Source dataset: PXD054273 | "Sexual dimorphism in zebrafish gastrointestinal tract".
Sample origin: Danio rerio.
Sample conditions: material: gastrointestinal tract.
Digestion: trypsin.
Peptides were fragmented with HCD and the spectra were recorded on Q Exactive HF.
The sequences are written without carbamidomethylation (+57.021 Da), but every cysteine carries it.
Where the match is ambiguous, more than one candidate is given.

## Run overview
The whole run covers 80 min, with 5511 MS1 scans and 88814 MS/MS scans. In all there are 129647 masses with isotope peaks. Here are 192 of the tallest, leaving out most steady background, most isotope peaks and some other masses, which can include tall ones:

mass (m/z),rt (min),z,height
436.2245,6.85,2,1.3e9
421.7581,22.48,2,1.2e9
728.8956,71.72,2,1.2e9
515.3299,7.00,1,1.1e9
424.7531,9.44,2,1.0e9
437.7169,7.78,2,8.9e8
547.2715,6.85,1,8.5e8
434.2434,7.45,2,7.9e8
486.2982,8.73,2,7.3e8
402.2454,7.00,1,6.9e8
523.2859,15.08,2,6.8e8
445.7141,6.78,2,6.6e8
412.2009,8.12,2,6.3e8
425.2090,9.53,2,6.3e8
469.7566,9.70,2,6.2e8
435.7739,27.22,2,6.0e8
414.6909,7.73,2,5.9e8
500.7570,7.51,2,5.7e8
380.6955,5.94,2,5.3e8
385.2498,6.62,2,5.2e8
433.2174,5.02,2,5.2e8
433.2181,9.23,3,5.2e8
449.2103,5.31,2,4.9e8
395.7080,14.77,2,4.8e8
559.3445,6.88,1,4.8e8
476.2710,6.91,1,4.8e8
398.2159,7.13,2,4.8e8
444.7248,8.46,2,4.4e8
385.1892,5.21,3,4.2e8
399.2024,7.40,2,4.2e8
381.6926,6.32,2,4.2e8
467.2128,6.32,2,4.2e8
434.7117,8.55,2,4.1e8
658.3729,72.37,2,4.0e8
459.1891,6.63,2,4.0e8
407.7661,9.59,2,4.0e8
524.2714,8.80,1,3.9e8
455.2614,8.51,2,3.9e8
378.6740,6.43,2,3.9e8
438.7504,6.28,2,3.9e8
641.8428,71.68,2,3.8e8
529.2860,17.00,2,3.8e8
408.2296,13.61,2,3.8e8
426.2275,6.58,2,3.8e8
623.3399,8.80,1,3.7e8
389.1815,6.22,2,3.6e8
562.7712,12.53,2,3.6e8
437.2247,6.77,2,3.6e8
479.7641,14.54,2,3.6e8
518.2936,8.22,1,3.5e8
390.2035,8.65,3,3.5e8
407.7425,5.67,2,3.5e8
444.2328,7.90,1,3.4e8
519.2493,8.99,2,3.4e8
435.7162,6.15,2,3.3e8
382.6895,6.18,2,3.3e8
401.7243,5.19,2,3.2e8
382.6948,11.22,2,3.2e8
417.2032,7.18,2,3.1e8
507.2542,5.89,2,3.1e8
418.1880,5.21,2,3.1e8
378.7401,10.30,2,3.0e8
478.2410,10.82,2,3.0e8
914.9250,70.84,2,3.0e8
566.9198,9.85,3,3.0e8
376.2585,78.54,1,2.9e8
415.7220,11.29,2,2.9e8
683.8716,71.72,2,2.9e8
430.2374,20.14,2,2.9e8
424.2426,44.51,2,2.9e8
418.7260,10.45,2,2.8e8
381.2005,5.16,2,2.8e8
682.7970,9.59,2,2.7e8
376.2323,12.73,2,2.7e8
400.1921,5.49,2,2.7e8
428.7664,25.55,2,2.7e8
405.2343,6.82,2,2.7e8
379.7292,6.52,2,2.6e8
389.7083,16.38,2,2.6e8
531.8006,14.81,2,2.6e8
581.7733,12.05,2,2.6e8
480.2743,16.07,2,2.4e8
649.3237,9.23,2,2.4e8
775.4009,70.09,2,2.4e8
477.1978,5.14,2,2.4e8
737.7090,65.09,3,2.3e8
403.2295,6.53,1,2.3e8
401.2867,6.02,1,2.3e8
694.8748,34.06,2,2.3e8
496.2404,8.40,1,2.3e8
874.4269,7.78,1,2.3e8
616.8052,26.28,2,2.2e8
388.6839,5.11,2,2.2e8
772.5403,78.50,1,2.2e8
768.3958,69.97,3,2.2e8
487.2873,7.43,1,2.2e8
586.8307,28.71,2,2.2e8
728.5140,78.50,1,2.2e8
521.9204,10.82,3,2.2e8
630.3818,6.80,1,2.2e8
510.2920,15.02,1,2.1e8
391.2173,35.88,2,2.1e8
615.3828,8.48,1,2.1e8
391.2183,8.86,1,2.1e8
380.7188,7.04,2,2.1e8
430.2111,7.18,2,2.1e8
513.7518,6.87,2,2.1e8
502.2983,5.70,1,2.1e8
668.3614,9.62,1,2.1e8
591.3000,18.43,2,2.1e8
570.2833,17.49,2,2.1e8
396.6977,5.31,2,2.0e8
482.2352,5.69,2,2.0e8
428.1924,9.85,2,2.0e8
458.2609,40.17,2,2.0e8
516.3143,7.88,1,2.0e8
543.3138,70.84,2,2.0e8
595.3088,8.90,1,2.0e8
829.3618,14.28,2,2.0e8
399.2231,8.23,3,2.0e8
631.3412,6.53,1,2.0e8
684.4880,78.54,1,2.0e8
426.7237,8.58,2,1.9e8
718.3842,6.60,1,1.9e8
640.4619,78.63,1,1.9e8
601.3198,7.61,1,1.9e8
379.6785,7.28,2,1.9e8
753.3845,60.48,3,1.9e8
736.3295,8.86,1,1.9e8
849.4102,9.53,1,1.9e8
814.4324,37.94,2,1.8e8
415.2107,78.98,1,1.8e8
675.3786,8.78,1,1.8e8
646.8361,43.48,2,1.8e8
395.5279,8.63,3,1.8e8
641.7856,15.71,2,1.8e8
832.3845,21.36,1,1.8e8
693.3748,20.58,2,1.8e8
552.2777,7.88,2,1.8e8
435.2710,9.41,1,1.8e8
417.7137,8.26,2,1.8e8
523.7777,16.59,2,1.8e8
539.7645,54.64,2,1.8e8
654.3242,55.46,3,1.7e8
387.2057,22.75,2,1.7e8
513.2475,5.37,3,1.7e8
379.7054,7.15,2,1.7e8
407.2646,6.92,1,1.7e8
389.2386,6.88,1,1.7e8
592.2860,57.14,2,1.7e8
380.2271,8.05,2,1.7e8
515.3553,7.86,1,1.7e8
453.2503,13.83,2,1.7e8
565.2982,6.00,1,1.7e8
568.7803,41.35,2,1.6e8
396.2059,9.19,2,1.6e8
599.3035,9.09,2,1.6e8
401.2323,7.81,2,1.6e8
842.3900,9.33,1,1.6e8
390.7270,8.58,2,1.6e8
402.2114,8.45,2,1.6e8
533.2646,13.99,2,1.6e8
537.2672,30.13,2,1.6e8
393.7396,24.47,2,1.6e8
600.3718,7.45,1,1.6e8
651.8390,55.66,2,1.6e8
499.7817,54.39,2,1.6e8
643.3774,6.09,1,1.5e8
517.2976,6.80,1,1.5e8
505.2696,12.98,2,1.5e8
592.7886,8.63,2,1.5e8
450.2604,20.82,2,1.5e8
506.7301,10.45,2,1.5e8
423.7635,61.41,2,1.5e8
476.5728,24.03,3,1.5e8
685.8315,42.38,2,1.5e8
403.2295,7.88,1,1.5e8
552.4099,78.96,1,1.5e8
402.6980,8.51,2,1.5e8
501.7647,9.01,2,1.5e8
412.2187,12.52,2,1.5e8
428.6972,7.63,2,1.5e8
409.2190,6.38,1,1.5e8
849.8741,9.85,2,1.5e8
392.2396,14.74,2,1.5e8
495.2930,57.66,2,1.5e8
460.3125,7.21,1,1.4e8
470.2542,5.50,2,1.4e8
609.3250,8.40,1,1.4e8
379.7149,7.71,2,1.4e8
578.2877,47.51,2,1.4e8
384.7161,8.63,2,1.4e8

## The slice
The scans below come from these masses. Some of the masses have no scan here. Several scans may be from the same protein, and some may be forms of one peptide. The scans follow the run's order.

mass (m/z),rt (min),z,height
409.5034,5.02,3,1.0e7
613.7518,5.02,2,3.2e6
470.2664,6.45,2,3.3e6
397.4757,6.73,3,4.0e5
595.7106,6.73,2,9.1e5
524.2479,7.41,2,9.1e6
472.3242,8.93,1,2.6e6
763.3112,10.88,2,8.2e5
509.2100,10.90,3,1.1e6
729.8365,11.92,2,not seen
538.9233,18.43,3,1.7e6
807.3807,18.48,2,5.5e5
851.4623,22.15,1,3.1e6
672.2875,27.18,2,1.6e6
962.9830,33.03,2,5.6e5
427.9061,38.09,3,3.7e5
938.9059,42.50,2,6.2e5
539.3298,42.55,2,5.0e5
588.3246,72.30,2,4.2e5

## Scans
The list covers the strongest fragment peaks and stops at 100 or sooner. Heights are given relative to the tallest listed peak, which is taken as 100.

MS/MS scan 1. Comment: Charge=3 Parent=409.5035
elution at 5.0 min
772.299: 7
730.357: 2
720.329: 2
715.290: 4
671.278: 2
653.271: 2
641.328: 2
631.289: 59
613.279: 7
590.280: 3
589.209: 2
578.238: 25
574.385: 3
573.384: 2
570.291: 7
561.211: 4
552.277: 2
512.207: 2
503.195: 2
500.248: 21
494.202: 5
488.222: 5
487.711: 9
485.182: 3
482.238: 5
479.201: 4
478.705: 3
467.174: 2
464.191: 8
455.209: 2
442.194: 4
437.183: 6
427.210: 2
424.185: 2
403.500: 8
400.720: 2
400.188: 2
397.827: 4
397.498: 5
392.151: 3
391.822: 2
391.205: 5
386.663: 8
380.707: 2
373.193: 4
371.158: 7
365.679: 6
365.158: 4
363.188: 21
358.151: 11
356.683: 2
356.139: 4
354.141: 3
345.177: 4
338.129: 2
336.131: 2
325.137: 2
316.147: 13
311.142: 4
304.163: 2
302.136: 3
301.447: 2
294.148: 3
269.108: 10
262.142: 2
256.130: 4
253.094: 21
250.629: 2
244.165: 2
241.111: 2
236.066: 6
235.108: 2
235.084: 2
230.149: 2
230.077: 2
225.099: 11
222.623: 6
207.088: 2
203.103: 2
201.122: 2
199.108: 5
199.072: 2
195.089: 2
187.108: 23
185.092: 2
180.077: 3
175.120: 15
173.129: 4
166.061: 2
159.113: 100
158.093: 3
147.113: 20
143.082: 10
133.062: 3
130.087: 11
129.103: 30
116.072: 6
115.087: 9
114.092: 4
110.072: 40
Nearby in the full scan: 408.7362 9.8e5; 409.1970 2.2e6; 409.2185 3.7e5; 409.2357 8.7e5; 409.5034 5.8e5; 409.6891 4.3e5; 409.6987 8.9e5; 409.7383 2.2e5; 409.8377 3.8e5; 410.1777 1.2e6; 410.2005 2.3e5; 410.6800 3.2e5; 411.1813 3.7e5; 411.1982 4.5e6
Fragment annotation:
175.12,y(1)
304.16,y(2)
464.19,y(3)
578.24,y(4)
715.29,y(5)
358.15,y(5)²⁺
386.66,y(6)²⁺
437.18,y(7)²⁺
487.71,y(8)²⁺
253.09,b(2)
354.14,b(3)
512.21,b(5)
325.14,b(6)²⁺
158.09,y(1)-NH3
561.21,y(4)-NH3
478.71,y(8)-H2O²⁺
479.20,y(8)-NH3²⁺
235.08,b(2)-H2O
336.13,b(3)-H2O
494.20,b(5)-H2O
225.10,a(2)
403.50,precursor-H2O³⁺
110.07,immonium H
Top candidate: DHTTGHNCER [99%]
Source protein: Laminin subunit beta-1 (lamb1a, Q8JHV7)

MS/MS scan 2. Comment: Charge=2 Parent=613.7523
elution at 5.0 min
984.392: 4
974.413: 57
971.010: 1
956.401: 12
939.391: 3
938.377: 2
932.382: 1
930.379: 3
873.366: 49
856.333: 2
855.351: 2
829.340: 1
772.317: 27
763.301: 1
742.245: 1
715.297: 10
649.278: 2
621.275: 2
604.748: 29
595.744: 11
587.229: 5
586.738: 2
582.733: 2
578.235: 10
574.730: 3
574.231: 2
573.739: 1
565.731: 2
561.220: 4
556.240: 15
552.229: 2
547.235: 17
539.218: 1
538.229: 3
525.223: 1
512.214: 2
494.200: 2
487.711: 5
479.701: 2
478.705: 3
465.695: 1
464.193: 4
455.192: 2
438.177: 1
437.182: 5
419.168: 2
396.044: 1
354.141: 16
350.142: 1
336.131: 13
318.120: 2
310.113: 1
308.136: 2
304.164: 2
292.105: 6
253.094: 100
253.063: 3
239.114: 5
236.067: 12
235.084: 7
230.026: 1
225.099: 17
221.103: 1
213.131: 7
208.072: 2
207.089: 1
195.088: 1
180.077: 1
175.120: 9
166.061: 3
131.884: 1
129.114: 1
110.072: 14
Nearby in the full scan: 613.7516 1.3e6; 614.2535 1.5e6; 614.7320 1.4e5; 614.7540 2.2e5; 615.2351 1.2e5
Same neutral mass as scan 1, at another charge and at about the same time. Shared peaks include scan 1's b(5), y(1), y(2), y(3), y(4), y(5), y(7)²⁺ and y(8)²⁺.
Fragment annotation:
175.12,y(1)
304.16,y(2)
464.19,y(3)
578.24,y(4)
715.30,y(5)
772.32,y(6)
873.37,y(7)
437.18,y(7)²⁺
974.41,y(8)
487.71,y(8)²⁺
556.24,y(9)²⁺
253.09,b(2)
354.14,b(3)
455.19,b(4)
512.21,b(5)
855.35,y(7)-H2O
856.33,y(7)-NH3
956.40,y(8)-H2O
478.71,y(8)-H2O²⁺
547.24,y(9)-H2O²⁺
235.08,b(2)-H2O
336.13,b(3)-H2O
494.20,b(5)-H2O
225.10,a(2)
604.75,precursor-H2O²⁺
195.09,internal GH
221.10,internal HT-H2O
239.11,internal HT
110.07,immonium H
129.11,immonium R
Top candidate: DHTTGHNCER [99%]
Source protein: Laminin subunit beta-1 (lamb1a, Q8JHV7)

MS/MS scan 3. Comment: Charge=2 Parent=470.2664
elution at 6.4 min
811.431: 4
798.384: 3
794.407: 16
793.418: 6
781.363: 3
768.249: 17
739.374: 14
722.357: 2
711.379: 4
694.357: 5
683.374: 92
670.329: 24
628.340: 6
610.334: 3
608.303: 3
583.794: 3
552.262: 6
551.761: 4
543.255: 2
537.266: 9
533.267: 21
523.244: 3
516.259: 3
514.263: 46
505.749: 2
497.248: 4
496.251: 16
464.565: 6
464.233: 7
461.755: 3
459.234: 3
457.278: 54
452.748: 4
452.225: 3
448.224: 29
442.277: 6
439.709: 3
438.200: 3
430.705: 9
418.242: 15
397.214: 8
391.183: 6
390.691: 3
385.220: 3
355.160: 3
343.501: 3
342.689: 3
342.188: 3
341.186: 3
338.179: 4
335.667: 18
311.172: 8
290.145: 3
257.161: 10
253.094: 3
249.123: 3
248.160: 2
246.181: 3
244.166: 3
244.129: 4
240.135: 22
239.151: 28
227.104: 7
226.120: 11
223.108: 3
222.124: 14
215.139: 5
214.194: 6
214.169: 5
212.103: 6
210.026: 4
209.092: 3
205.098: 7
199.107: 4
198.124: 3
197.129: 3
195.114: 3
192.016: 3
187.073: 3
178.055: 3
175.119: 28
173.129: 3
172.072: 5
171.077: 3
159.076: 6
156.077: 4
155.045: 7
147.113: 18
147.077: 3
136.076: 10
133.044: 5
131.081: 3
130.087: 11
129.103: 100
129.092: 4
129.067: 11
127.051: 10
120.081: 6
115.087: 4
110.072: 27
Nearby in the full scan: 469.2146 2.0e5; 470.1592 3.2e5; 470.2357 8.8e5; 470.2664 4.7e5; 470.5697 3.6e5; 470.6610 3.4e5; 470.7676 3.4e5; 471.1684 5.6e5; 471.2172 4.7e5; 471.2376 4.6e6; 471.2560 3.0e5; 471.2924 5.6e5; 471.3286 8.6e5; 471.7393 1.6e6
Fragment annotation:
147.11,y(1)
246.18,y(2)
457.28,y(4)
683.37,y(6)
342.19,y(6)²⁺
811.43,y(7)
257.16,b(2)
694.36,b(6)
793.42,b(7)
397.21,b(7)²⁺
129.10,y(1)-H2O
130.09,y(1)-NH3
794.41,y(7)-NH3
239.15,b(2)-H2O
240.14,b(2)-NH3
461.76,precursor-NH3²⁺
311.17,internal PNV
355.16,internal QPE
438.20,internal PEPN
537.27,internal PEPNV
Top candidate: KQPEPNVK [95%]
Source protein: Hepatocyte growth factor-regulated tyrosine kinase substrate (hgs, A0A8M2BBJ6)

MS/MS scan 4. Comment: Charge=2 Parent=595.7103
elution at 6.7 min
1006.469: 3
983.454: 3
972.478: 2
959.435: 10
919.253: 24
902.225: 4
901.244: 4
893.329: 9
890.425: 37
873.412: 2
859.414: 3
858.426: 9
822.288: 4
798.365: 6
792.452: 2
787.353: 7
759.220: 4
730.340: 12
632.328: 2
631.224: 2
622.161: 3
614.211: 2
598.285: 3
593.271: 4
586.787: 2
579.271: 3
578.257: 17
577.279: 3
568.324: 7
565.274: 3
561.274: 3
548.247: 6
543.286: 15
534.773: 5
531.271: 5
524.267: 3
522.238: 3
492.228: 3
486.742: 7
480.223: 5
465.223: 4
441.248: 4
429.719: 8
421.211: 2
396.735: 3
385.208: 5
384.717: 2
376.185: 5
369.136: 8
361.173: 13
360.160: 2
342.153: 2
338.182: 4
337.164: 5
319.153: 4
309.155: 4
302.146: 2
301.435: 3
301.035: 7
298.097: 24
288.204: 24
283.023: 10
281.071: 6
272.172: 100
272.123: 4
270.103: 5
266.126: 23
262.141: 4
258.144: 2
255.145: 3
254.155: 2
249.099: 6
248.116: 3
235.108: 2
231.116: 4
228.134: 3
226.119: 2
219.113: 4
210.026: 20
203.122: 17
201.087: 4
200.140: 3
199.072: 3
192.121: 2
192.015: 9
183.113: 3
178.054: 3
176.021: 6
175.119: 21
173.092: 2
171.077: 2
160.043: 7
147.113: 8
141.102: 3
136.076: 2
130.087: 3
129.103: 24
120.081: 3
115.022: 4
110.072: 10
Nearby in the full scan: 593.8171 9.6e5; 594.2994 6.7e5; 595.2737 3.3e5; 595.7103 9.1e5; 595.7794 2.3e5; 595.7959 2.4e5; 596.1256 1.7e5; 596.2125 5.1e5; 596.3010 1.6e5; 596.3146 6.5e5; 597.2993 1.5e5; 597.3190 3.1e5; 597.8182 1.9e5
Fragment annotation:
175.12,y(1)
272.17,y(2)
822.29,y(6)
893.33,y(7)
298.10,b(2)
369.14,b(3)
919.25,b(7)
255.15,y(2)-NH3
901.24,b(7)-H2O
270.10,a(2)
110.07,immonium H
Top candidate: CHACDCDPR [90%]
Source protein: Laminin subunit beta-1 (lamb1a, Q8JHV7)

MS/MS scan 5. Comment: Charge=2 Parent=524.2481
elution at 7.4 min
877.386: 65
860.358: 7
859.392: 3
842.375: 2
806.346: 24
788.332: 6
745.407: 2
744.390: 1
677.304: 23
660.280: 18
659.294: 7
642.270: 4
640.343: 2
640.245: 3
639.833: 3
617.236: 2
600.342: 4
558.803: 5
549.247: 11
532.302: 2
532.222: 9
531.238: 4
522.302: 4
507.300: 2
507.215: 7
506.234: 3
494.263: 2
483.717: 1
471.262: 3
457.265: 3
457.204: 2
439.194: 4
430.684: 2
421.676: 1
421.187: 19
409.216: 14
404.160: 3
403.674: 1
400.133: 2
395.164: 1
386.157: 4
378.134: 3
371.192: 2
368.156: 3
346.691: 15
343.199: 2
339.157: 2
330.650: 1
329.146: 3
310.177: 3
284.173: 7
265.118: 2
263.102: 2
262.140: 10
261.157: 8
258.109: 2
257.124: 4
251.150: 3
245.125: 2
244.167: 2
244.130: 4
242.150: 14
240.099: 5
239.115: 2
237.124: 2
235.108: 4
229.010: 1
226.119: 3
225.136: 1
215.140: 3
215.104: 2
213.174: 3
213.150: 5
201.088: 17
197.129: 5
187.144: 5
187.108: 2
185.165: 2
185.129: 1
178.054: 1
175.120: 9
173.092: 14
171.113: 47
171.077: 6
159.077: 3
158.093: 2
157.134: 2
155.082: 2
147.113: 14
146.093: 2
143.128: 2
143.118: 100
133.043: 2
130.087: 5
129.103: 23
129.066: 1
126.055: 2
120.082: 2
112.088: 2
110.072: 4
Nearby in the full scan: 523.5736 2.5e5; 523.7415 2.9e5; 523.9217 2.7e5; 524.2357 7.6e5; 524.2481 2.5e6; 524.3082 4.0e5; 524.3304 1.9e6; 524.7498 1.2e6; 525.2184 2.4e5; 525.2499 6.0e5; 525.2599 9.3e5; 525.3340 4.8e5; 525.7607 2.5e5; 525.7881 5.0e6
Fragment annotation:
147.11,y(1)
261.16,y(2)
421.19,y(3)
549.25,y(4)
677.30,y(5)
339.16,y(5)²⁺
806.35,y(6)
403.67,y(6)²⁺
877.39,y(7)
439.19,y(7)²⁺
171.11,b(2)
242.15,b(3)
371.19,b(4)
129.10,y(1)-H2O
130.09,y(1)-NH3
244.13,y(2)-NH3
404.16,y(3)-NH3
531.24,y(4)-H2O
532.22,y(4)-NH3
660.28,y(5)-NH3
788.33,y(6)-H2O
395.16,y(6)-NH3²⁺
860.36,y(7)-NH3
430.68,y(7)-NH3²⁺
143.12,a(2)
343.20,a(4)
157.13,internal IA-CO
173.09,internal AE-CO
185.13,internal IA
201.09,internal AE
240.10,internal EQ-H2O
257.12,internal QQ
258.11,internal EQ
329.15,internal AEQ
457.20,internal AEQQ
133.04,immonium C(cam)
Top candidate: GIAEQQCNK [99%]
Source protein: Laminin subunit beta-1 (lamb1a, Q8JHV7)

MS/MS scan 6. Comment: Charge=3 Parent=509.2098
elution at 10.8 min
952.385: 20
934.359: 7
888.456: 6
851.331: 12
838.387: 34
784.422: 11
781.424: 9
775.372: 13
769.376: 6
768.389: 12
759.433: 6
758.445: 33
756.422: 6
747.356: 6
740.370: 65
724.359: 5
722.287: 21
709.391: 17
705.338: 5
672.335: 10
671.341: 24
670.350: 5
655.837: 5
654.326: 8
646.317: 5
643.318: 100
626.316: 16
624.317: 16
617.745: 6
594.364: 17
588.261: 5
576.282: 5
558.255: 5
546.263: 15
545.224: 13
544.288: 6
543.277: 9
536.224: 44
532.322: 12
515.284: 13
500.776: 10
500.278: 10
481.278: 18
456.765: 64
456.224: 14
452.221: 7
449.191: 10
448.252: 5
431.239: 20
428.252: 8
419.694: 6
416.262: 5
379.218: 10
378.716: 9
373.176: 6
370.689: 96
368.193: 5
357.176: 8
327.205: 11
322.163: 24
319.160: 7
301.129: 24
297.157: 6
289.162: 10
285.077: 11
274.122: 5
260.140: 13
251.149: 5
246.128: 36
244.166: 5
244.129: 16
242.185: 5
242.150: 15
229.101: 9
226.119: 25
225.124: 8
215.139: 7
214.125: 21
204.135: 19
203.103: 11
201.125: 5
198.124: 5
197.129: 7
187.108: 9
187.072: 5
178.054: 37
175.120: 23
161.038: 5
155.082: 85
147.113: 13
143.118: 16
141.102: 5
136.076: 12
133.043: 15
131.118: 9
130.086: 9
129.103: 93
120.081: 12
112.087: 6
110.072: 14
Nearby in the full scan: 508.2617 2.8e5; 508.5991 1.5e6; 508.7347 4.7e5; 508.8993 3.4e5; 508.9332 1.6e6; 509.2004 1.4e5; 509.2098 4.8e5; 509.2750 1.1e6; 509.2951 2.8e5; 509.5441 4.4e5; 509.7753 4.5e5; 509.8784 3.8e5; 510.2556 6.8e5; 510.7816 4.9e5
Fragment annotation:
175.12,y(1)
289.16,y(2)
449.19,y(3)
536.22,y(4)
722.29,y(6)
851.33,y(7)
952.39,y(8)
545.22,y(9)²⁺
274.12,b(2)
617.75,y(10)-H2O²⁺
133.04,a(1)
246.13,a(2)
110.07,immonium H
112.09,immonium R-NH3
136.08,immonium Y
Top candidate: CLYHTEGESCNR [99%]
Source protein: Laminin subunit beta-1 (lamb1a, Q8JHV7)

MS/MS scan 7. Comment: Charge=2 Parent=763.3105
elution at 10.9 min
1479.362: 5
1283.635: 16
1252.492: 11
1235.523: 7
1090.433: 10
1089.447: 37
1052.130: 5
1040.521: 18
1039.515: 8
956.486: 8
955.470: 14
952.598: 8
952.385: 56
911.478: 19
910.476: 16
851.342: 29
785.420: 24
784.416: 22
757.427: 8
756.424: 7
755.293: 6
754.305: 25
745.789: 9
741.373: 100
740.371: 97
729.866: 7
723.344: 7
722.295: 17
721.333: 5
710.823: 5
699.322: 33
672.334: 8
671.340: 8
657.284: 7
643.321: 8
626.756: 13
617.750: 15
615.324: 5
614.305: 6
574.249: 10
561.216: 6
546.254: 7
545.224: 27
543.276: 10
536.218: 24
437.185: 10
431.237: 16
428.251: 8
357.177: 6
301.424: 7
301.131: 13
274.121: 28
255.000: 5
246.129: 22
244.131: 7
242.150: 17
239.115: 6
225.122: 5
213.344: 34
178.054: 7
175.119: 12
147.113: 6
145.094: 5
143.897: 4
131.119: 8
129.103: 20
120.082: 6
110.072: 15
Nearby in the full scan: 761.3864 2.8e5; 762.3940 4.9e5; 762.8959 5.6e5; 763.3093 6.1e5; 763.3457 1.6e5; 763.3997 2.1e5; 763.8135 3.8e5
The same neutral mass as scan 6, at another charge and at about the same time. Recurring here: scan 6's b(2), y(1), y(4), y(6), y(7), y(8) and y(9)²⁺.
Fragment annotation:
175.12,y(1)
536.22,y(4)
722.30,y(6)
851.34,y(7)
952.39,y(8)
1089.45,y(9)
545.22,y(9)²⁺
1252.49,y(10)
626.76,y(10)²⁺
274.12,b(2)
437.19,b(3)
574.25,b(4)
617.75,y(10)-H2O²⁺
657.28,b(5)-H2O
246.13,a(2)
546.25,a(4)
754.31,precursor-H2O²⁺
110.07,immonium H
Top candidate: CLYHTEGESCNR [99%]
Source protein: Laminin subunit beta-1 (lamb1a, Q8JHV7)

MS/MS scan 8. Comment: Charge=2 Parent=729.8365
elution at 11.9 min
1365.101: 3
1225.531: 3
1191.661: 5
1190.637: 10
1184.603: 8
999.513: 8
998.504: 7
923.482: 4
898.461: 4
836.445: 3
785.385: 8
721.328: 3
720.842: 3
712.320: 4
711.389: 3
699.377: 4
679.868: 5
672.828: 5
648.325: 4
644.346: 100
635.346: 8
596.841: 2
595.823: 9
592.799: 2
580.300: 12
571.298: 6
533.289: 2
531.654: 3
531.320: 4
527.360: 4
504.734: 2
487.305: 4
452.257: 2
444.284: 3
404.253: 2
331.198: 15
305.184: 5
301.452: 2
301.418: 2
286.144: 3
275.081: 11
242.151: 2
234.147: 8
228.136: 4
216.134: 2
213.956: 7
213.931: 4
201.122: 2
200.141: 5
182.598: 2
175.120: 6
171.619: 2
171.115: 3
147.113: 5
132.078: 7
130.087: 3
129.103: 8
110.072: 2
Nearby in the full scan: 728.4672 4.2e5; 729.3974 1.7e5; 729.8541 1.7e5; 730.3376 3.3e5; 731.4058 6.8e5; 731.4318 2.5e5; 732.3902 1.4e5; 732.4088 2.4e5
Fragment annotation:
147.11,y(1)
234.15,y(2)
305.18,y(3)
404.25,y(4)
533.29,y(5)
648.33,y(6)
785.39,y(7)
898.46,y(8)
999.51,y(9)
1184.60,y(11)
592.80,y(11)²⁺
672.83,y(12)²⁺
275.08,b(2)
1225.53,b(11)
129.10,y(1)-H2O
130.09,y(1)-NH3
216.13,y(2)-H2O
720.84,precursor-H2O²⁺
721.33,precursor-NH3²⁺
110.07,immonium H
Top candidate: NCGQTIHDEVASK [99%]
Source protein: Hepatocyte growth factor-regulated tyrosine kinase substrate (hgs, A0A8M2BBJ6)

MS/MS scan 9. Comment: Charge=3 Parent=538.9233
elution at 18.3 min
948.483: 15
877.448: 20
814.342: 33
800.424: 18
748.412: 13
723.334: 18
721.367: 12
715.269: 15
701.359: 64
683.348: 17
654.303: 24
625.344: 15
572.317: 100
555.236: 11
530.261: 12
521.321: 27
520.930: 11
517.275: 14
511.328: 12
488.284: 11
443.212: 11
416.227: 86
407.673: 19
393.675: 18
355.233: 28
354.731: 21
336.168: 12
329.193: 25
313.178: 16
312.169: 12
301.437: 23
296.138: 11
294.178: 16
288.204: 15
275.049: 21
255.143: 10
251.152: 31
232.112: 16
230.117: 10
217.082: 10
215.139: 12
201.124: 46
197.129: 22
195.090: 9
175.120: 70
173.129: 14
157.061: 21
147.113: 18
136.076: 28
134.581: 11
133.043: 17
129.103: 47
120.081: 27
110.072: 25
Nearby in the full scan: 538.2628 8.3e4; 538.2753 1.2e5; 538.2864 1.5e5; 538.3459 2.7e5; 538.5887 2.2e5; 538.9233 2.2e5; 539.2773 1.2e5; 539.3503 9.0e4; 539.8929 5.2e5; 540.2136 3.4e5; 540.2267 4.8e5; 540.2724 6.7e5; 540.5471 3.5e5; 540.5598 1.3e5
Fragment annotation:
175.12,y(1)
329.19,y(3)
416.23,y(4)
572.32,y(6)
701.36,y(7)
800.42,y(8)
201.12,b(2)
555.24,b(5)
654.30,b(6)
814.34,b(7)
407.67,b(7)²⁺
255.14,y(2)-NH3
312.17,y(3)-NH3
683.35,y(7)-H2O
173.13,a(2)
195.09,internal GH
296.14,internal TGH
110.07,immonium H
133.04,immonium C(cam)
Top candidate: VTGHCVCVEGVSGPR picked at isotope +1 [99%]
Source protein: Laminin subunit beta-1 (lamb1a, Q8JHV7)

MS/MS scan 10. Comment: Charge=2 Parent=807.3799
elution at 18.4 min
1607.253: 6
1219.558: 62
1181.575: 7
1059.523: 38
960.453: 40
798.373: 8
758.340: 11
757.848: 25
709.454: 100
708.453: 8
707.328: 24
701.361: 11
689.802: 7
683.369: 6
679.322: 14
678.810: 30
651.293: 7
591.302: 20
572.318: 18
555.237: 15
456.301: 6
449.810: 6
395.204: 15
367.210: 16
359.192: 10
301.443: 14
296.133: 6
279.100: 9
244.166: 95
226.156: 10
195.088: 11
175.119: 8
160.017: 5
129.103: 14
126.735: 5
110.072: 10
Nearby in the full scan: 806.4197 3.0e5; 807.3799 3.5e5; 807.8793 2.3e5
Fragment annotation:
175.12,y(1)
572.32,y(6)
701.36,y(7)
960.45,y(9)
1059.52,y(10)
1219.56,y(11)
678.81,y(12)²⁺
707.33,y(13)²⁺
757.85,y(14)²⁺
395.20,b(4)
555.24,b(5)
367.21,a(4)
798.37,precursor-H2O²⁺
195.09,internal GH
110.07,immonium H
Top candidate: VTGHCVCVEGVSGPR [99%]
Source protein: Laminin subunit beta-1 (lamb1a, Q8JHV7)

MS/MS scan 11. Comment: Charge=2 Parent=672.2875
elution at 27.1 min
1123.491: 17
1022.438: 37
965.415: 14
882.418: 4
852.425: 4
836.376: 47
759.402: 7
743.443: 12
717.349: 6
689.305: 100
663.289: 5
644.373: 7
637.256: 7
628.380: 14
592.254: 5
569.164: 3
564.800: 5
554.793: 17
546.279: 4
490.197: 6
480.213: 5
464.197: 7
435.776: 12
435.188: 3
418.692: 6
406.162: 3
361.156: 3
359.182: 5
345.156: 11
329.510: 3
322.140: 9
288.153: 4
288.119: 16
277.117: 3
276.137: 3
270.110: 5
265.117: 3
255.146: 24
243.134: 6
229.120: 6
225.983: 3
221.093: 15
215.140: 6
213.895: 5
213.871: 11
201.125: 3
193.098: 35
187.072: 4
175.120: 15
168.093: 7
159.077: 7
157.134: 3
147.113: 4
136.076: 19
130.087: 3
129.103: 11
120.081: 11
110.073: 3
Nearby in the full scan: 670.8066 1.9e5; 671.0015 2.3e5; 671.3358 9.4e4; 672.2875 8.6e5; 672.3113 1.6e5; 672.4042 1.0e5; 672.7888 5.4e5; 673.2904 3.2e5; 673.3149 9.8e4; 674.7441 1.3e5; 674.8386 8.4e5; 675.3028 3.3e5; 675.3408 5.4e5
Fragment annotation:
175.12,y(1)
464.20,y(3)
592.25,y(4)
689.31,y(5)
345.16,y(5)²⁺
836.38,y(6)
418.69,y(6)²⁺
965.42,y(7)
1022.44,y(8)
1123.49,y(9)
221.09,b(2)
322.14,b(3)
361.16,b(4)-H2O
490.20,b(5)-H2O
637.26,b(6)-H2O
193.10,a(2)
663.29,precursor-H2O²⁺
159.08,internal TG
187.07,internal GE
270.11,internal TGE-H2O
288.12,internal TGE
435.19,internal TGEF
120.08,immonium F
136.08,immonium Y
Top candidate: GYTGEFPQCER [99%]
Source protein: Laminin subunit beta-1 (lamb1a, Q8JHV7)

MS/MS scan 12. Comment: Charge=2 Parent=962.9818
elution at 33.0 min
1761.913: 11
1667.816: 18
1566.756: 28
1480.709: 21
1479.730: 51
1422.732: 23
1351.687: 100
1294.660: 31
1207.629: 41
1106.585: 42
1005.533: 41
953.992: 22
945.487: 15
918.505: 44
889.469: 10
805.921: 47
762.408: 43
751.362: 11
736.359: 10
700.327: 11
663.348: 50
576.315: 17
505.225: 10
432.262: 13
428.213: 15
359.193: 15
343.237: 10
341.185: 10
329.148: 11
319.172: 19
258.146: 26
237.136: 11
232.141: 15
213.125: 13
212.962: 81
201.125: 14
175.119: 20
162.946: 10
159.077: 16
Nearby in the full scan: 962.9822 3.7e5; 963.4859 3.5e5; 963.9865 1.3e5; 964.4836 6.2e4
Fragment annotation:
175.12,y(1)
319.17,y(3)
432.26,y(4)
576.32,y(6)
663.35,y(7)
762.41,y(8)
918.51,y(10)
1005.53,y(11)
1106.59,y(12)
1207.63,y(13)
1294.66,y(14)
1351.69,y(15)
1422.73,y(16)
1479.73,y(17)
1566.76,y(18)
1667.82,y(19)
159.08,b(2)
258.15,b(3)
359.19,b(4)
341.19,b(4)-H2O
428.21,b(5)-H2O
700.33,b(9)-H2O
953.99,precursor-H2O²⁺
201.13,internal VT
Top candidate: SAVTSGAGSTTSGVVSGSLGSR [99%]
Source protein: E3 ubiquitin-protein ligase HUWE1 isoform X1 (huwe1, A0AC58IK23)

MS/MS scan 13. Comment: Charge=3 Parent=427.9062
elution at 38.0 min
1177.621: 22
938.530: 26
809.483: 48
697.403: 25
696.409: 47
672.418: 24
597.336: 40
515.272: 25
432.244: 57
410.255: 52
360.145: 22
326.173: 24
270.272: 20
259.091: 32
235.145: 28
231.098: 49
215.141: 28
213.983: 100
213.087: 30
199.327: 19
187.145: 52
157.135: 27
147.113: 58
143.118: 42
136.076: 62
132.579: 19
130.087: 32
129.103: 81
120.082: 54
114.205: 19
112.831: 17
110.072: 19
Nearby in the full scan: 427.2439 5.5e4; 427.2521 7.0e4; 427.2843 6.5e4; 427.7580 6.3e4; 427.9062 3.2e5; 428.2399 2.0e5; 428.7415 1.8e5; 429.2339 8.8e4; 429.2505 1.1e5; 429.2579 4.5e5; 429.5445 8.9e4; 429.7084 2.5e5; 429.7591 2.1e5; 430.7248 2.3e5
Fragment annotation:
147.11,y(1)
597.34,y(5)
696.41,y(6)
809.48,y(7)
938.53,y(8)
215.14,b(2)
129.10,y(1)-H2O
130.09,y(1)-NH3
326.17,b(3)-H2O
187.15,a(2)
110.07,immonium H
Top candidate: LTEELVEHIAK [99%]
Source protein: Interferon-induced GTP-binding protein MxC (mxc, Q6DKF0)

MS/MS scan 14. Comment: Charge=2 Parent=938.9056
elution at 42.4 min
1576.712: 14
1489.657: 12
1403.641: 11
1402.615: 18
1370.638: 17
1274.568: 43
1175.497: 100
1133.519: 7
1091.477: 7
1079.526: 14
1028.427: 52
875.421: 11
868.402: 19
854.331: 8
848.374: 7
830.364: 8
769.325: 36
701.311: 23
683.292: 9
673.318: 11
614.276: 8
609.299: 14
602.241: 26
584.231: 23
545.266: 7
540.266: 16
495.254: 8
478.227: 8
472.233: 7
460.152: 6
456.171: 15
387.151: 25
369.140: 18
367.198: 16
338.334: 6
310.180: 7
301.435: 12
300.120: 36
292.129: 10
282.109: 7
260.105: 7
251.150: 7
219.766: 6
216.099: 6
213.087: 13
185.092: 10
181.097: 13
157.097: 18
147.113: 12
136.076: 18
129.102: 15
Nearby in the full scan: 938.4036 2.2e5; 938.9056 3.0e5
Fragment annotation:
147.11,y(1)
310.18,y(2)
367.20,y(3)
495.25,y(4)
609.30,y(5)
769.33,y(6)
868.40,y(7)
1028.43,y(8)
1175.50,y(9)
1274.57,y(10)
1402.62,y(11)
1489.66,y(12)
185.09,b(2)
300.12,b(3)
387.15,b(4)
602.24,b(6)
701.31,b(7)
848.37,b(8)
129.10,y(1)-H2O
478.23,y(4)-NH3
282.11,b(3)-H2O
369.14,b(4)-H2O
456.17,b(5)-H2O
584.23,b(6)-H2O
683.29,b(7)-H2O
830.36,b(8)-H2O
157.10,a(2)
673.32,a(7)
213.09,internal PD
216.10,internal SQ
260.11,internal CV
614.28,internal PDSSQV
136.08,immonium Y
Top candidate: SPDSSQVFCVCNQGYK picked at isotope +1 [99%]
Source protein: Laminin subunit beta-1 (lamb1a, Q8JHV7)

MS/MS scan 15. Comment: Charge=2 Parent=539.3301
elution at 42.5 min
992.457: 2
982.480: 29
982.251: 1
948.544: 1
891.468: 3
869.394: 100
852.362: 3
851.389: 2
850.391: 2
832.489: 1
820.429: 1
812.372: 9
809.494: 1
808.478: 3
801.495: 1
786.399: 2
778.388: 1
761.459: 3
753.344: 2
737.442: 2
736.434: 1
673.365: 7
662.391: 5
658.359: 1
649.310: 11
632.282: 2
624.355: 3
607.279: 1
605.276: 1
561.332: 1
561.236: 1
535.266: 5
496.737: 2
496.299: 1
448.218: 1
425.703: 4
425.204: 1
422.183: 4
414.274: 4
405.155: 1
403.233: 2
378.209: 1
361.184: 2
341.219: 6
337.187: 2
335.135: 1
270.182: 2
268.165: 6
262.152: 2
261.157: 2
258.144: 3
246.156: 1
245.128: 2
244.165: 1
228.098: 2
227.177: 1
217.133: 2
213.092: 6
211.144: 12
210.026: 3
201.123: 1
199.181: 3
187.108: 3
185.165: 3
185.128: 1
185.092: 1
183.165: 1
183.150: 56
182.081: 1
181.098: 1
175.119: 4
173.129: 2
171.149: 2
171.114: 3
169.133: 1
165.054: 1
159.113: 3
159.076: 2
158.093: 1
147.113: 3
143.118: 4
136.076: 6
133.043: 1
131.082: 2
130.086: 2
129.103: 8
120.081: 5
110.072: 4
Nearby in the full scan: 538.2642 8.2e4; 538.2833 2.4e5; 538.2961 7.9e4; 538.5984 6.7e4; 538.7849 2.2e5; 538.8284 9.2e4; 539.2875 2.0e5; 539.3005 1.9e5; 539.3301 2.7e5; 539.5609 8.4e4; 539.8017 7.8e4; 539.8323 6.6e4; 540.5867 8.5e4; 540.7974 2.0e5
Fragment annotation:
175.12,y(1)
496.30,y(4)
624.36,y(5)
737.44,y(6)
808.48,y(7)
171.11,b(2)
270.18,b(3)
341.22,b(4)
158.09,y(1)-NH3
143.12,a(2)
110.07,immonium H
Top candidate: GLVALQALHR [90%]
Source protein: Calcium-independent phospholipase A2-gamma isoform X1 (pnpla8, A0A8M1QUK8)

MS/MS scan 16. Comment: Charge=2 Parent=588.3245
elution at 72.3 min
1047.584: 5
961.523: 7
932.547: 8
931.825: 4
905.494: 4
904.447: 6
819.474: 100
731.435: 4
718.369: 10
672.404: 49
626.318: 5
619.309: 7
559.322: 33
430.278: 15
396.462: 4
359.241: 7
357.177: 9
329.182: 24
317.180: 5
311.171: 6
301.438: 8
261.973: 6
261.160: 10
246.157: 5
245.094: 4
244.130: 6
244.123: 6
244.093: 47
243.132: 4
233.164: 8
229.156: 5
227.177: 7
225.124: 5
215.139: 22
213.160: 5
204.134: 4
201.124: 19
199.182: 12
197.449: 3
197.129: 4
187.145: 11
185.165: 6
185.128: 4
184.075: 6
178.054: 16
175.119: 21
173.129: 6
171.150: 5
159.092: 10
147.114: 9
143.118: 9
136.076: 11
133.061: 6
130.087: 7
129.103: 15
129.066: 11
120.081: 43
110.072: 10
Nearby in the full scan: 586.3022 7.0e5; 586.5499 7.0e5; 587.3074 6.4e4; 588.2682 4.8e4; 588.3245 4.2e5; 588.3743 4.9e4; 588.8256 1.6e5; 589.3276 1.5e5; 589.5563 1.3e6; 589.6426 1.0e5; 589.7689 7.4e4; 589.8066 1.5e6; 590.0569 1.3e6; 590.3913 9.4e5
Fragment annotation:
175.12,y(1)
246.16,y(2)
359.24,y(3)
430.28,y(4)
559.32,y(5)
672.40,y(6)
819.47,y(7)
1047.58,y(9)
129.07,b(2)
244.09,b(3)
357.18,b(4)
329.18,a(4)
185.13,internal AL
215.14,internal LE-CO
225.12,internal LE-H2O
233.16,internal IF-CO
243.13,internal LE
261.16,internal IF
120.08,immonium F
Top candidate: GADIFLEALAR [99%]
Source protein: Glycogen [starch] synthase (gys1, Q7SYB8)

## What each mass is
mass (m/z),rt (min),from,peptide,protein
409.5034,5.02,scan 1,DHTTGHNCER,lamb1a
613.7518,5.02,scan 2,DHTTGHNCER,lamb1a
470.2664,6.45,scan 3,KQPEPNVK,hgs
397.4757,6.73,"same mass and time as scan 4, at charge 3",CHACDCDPR,lamb1a
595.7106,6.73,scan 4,CHACDCDPR,lamb1a
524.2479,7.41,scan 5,GIAEQQCNK,lamb1a
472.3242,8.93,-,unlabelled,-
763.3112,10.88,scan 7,CLYHTEGESCNR,lamb1a
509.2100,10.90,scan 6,CLYHTEGESCNR,lamb1a
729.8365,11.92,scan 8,NCGQTIHDEVASK,hgs
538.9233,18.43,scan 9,VTGHCVCVEGVSGPR picked at isotope +1,lamb1a
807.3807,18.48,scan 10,VTGHCVCVEGVSGPR,lamb1a
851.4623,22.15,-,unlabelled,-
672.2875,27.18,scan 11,GYTGEFPQCER,lamb1a
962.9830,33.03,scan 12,SAVTSGAGSTTSGVVSGSLGSR,huwe1
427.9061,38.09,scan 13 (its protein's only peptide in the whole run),LTEELVEHIAK,mxc (rests on one peptide)
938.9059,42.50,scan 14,SPDSSQVFCVCNQGYK picked at isotope +1,lamb1a
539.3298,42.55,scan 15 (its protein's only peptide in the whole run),GLVALQALHR,pnpla8 (rests on one peptide)
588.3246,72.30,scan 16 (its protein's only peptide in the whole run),GADIFLEALAR,gys1 (rests on one peptide)

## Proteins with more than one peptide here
- Scans 1, 2, 4, 5, 6, 7, 9, 10, 11 and 14: 7 peptides of Laminin subunit beta-1 (lamb1a, Q8JHV7). These scans cover residues 884-893, 932-947, 996-1007, 1126-1158 and 1165-1175 of its 1785 residues.
- Scans 3 and 8: 2 peptides of Hepatocyte growth factor-regulated tyrosine kinase substrate (hgs, A0A8M2BBJ6). These scans cover residues 74-86 and 98-105 of its 773 residues.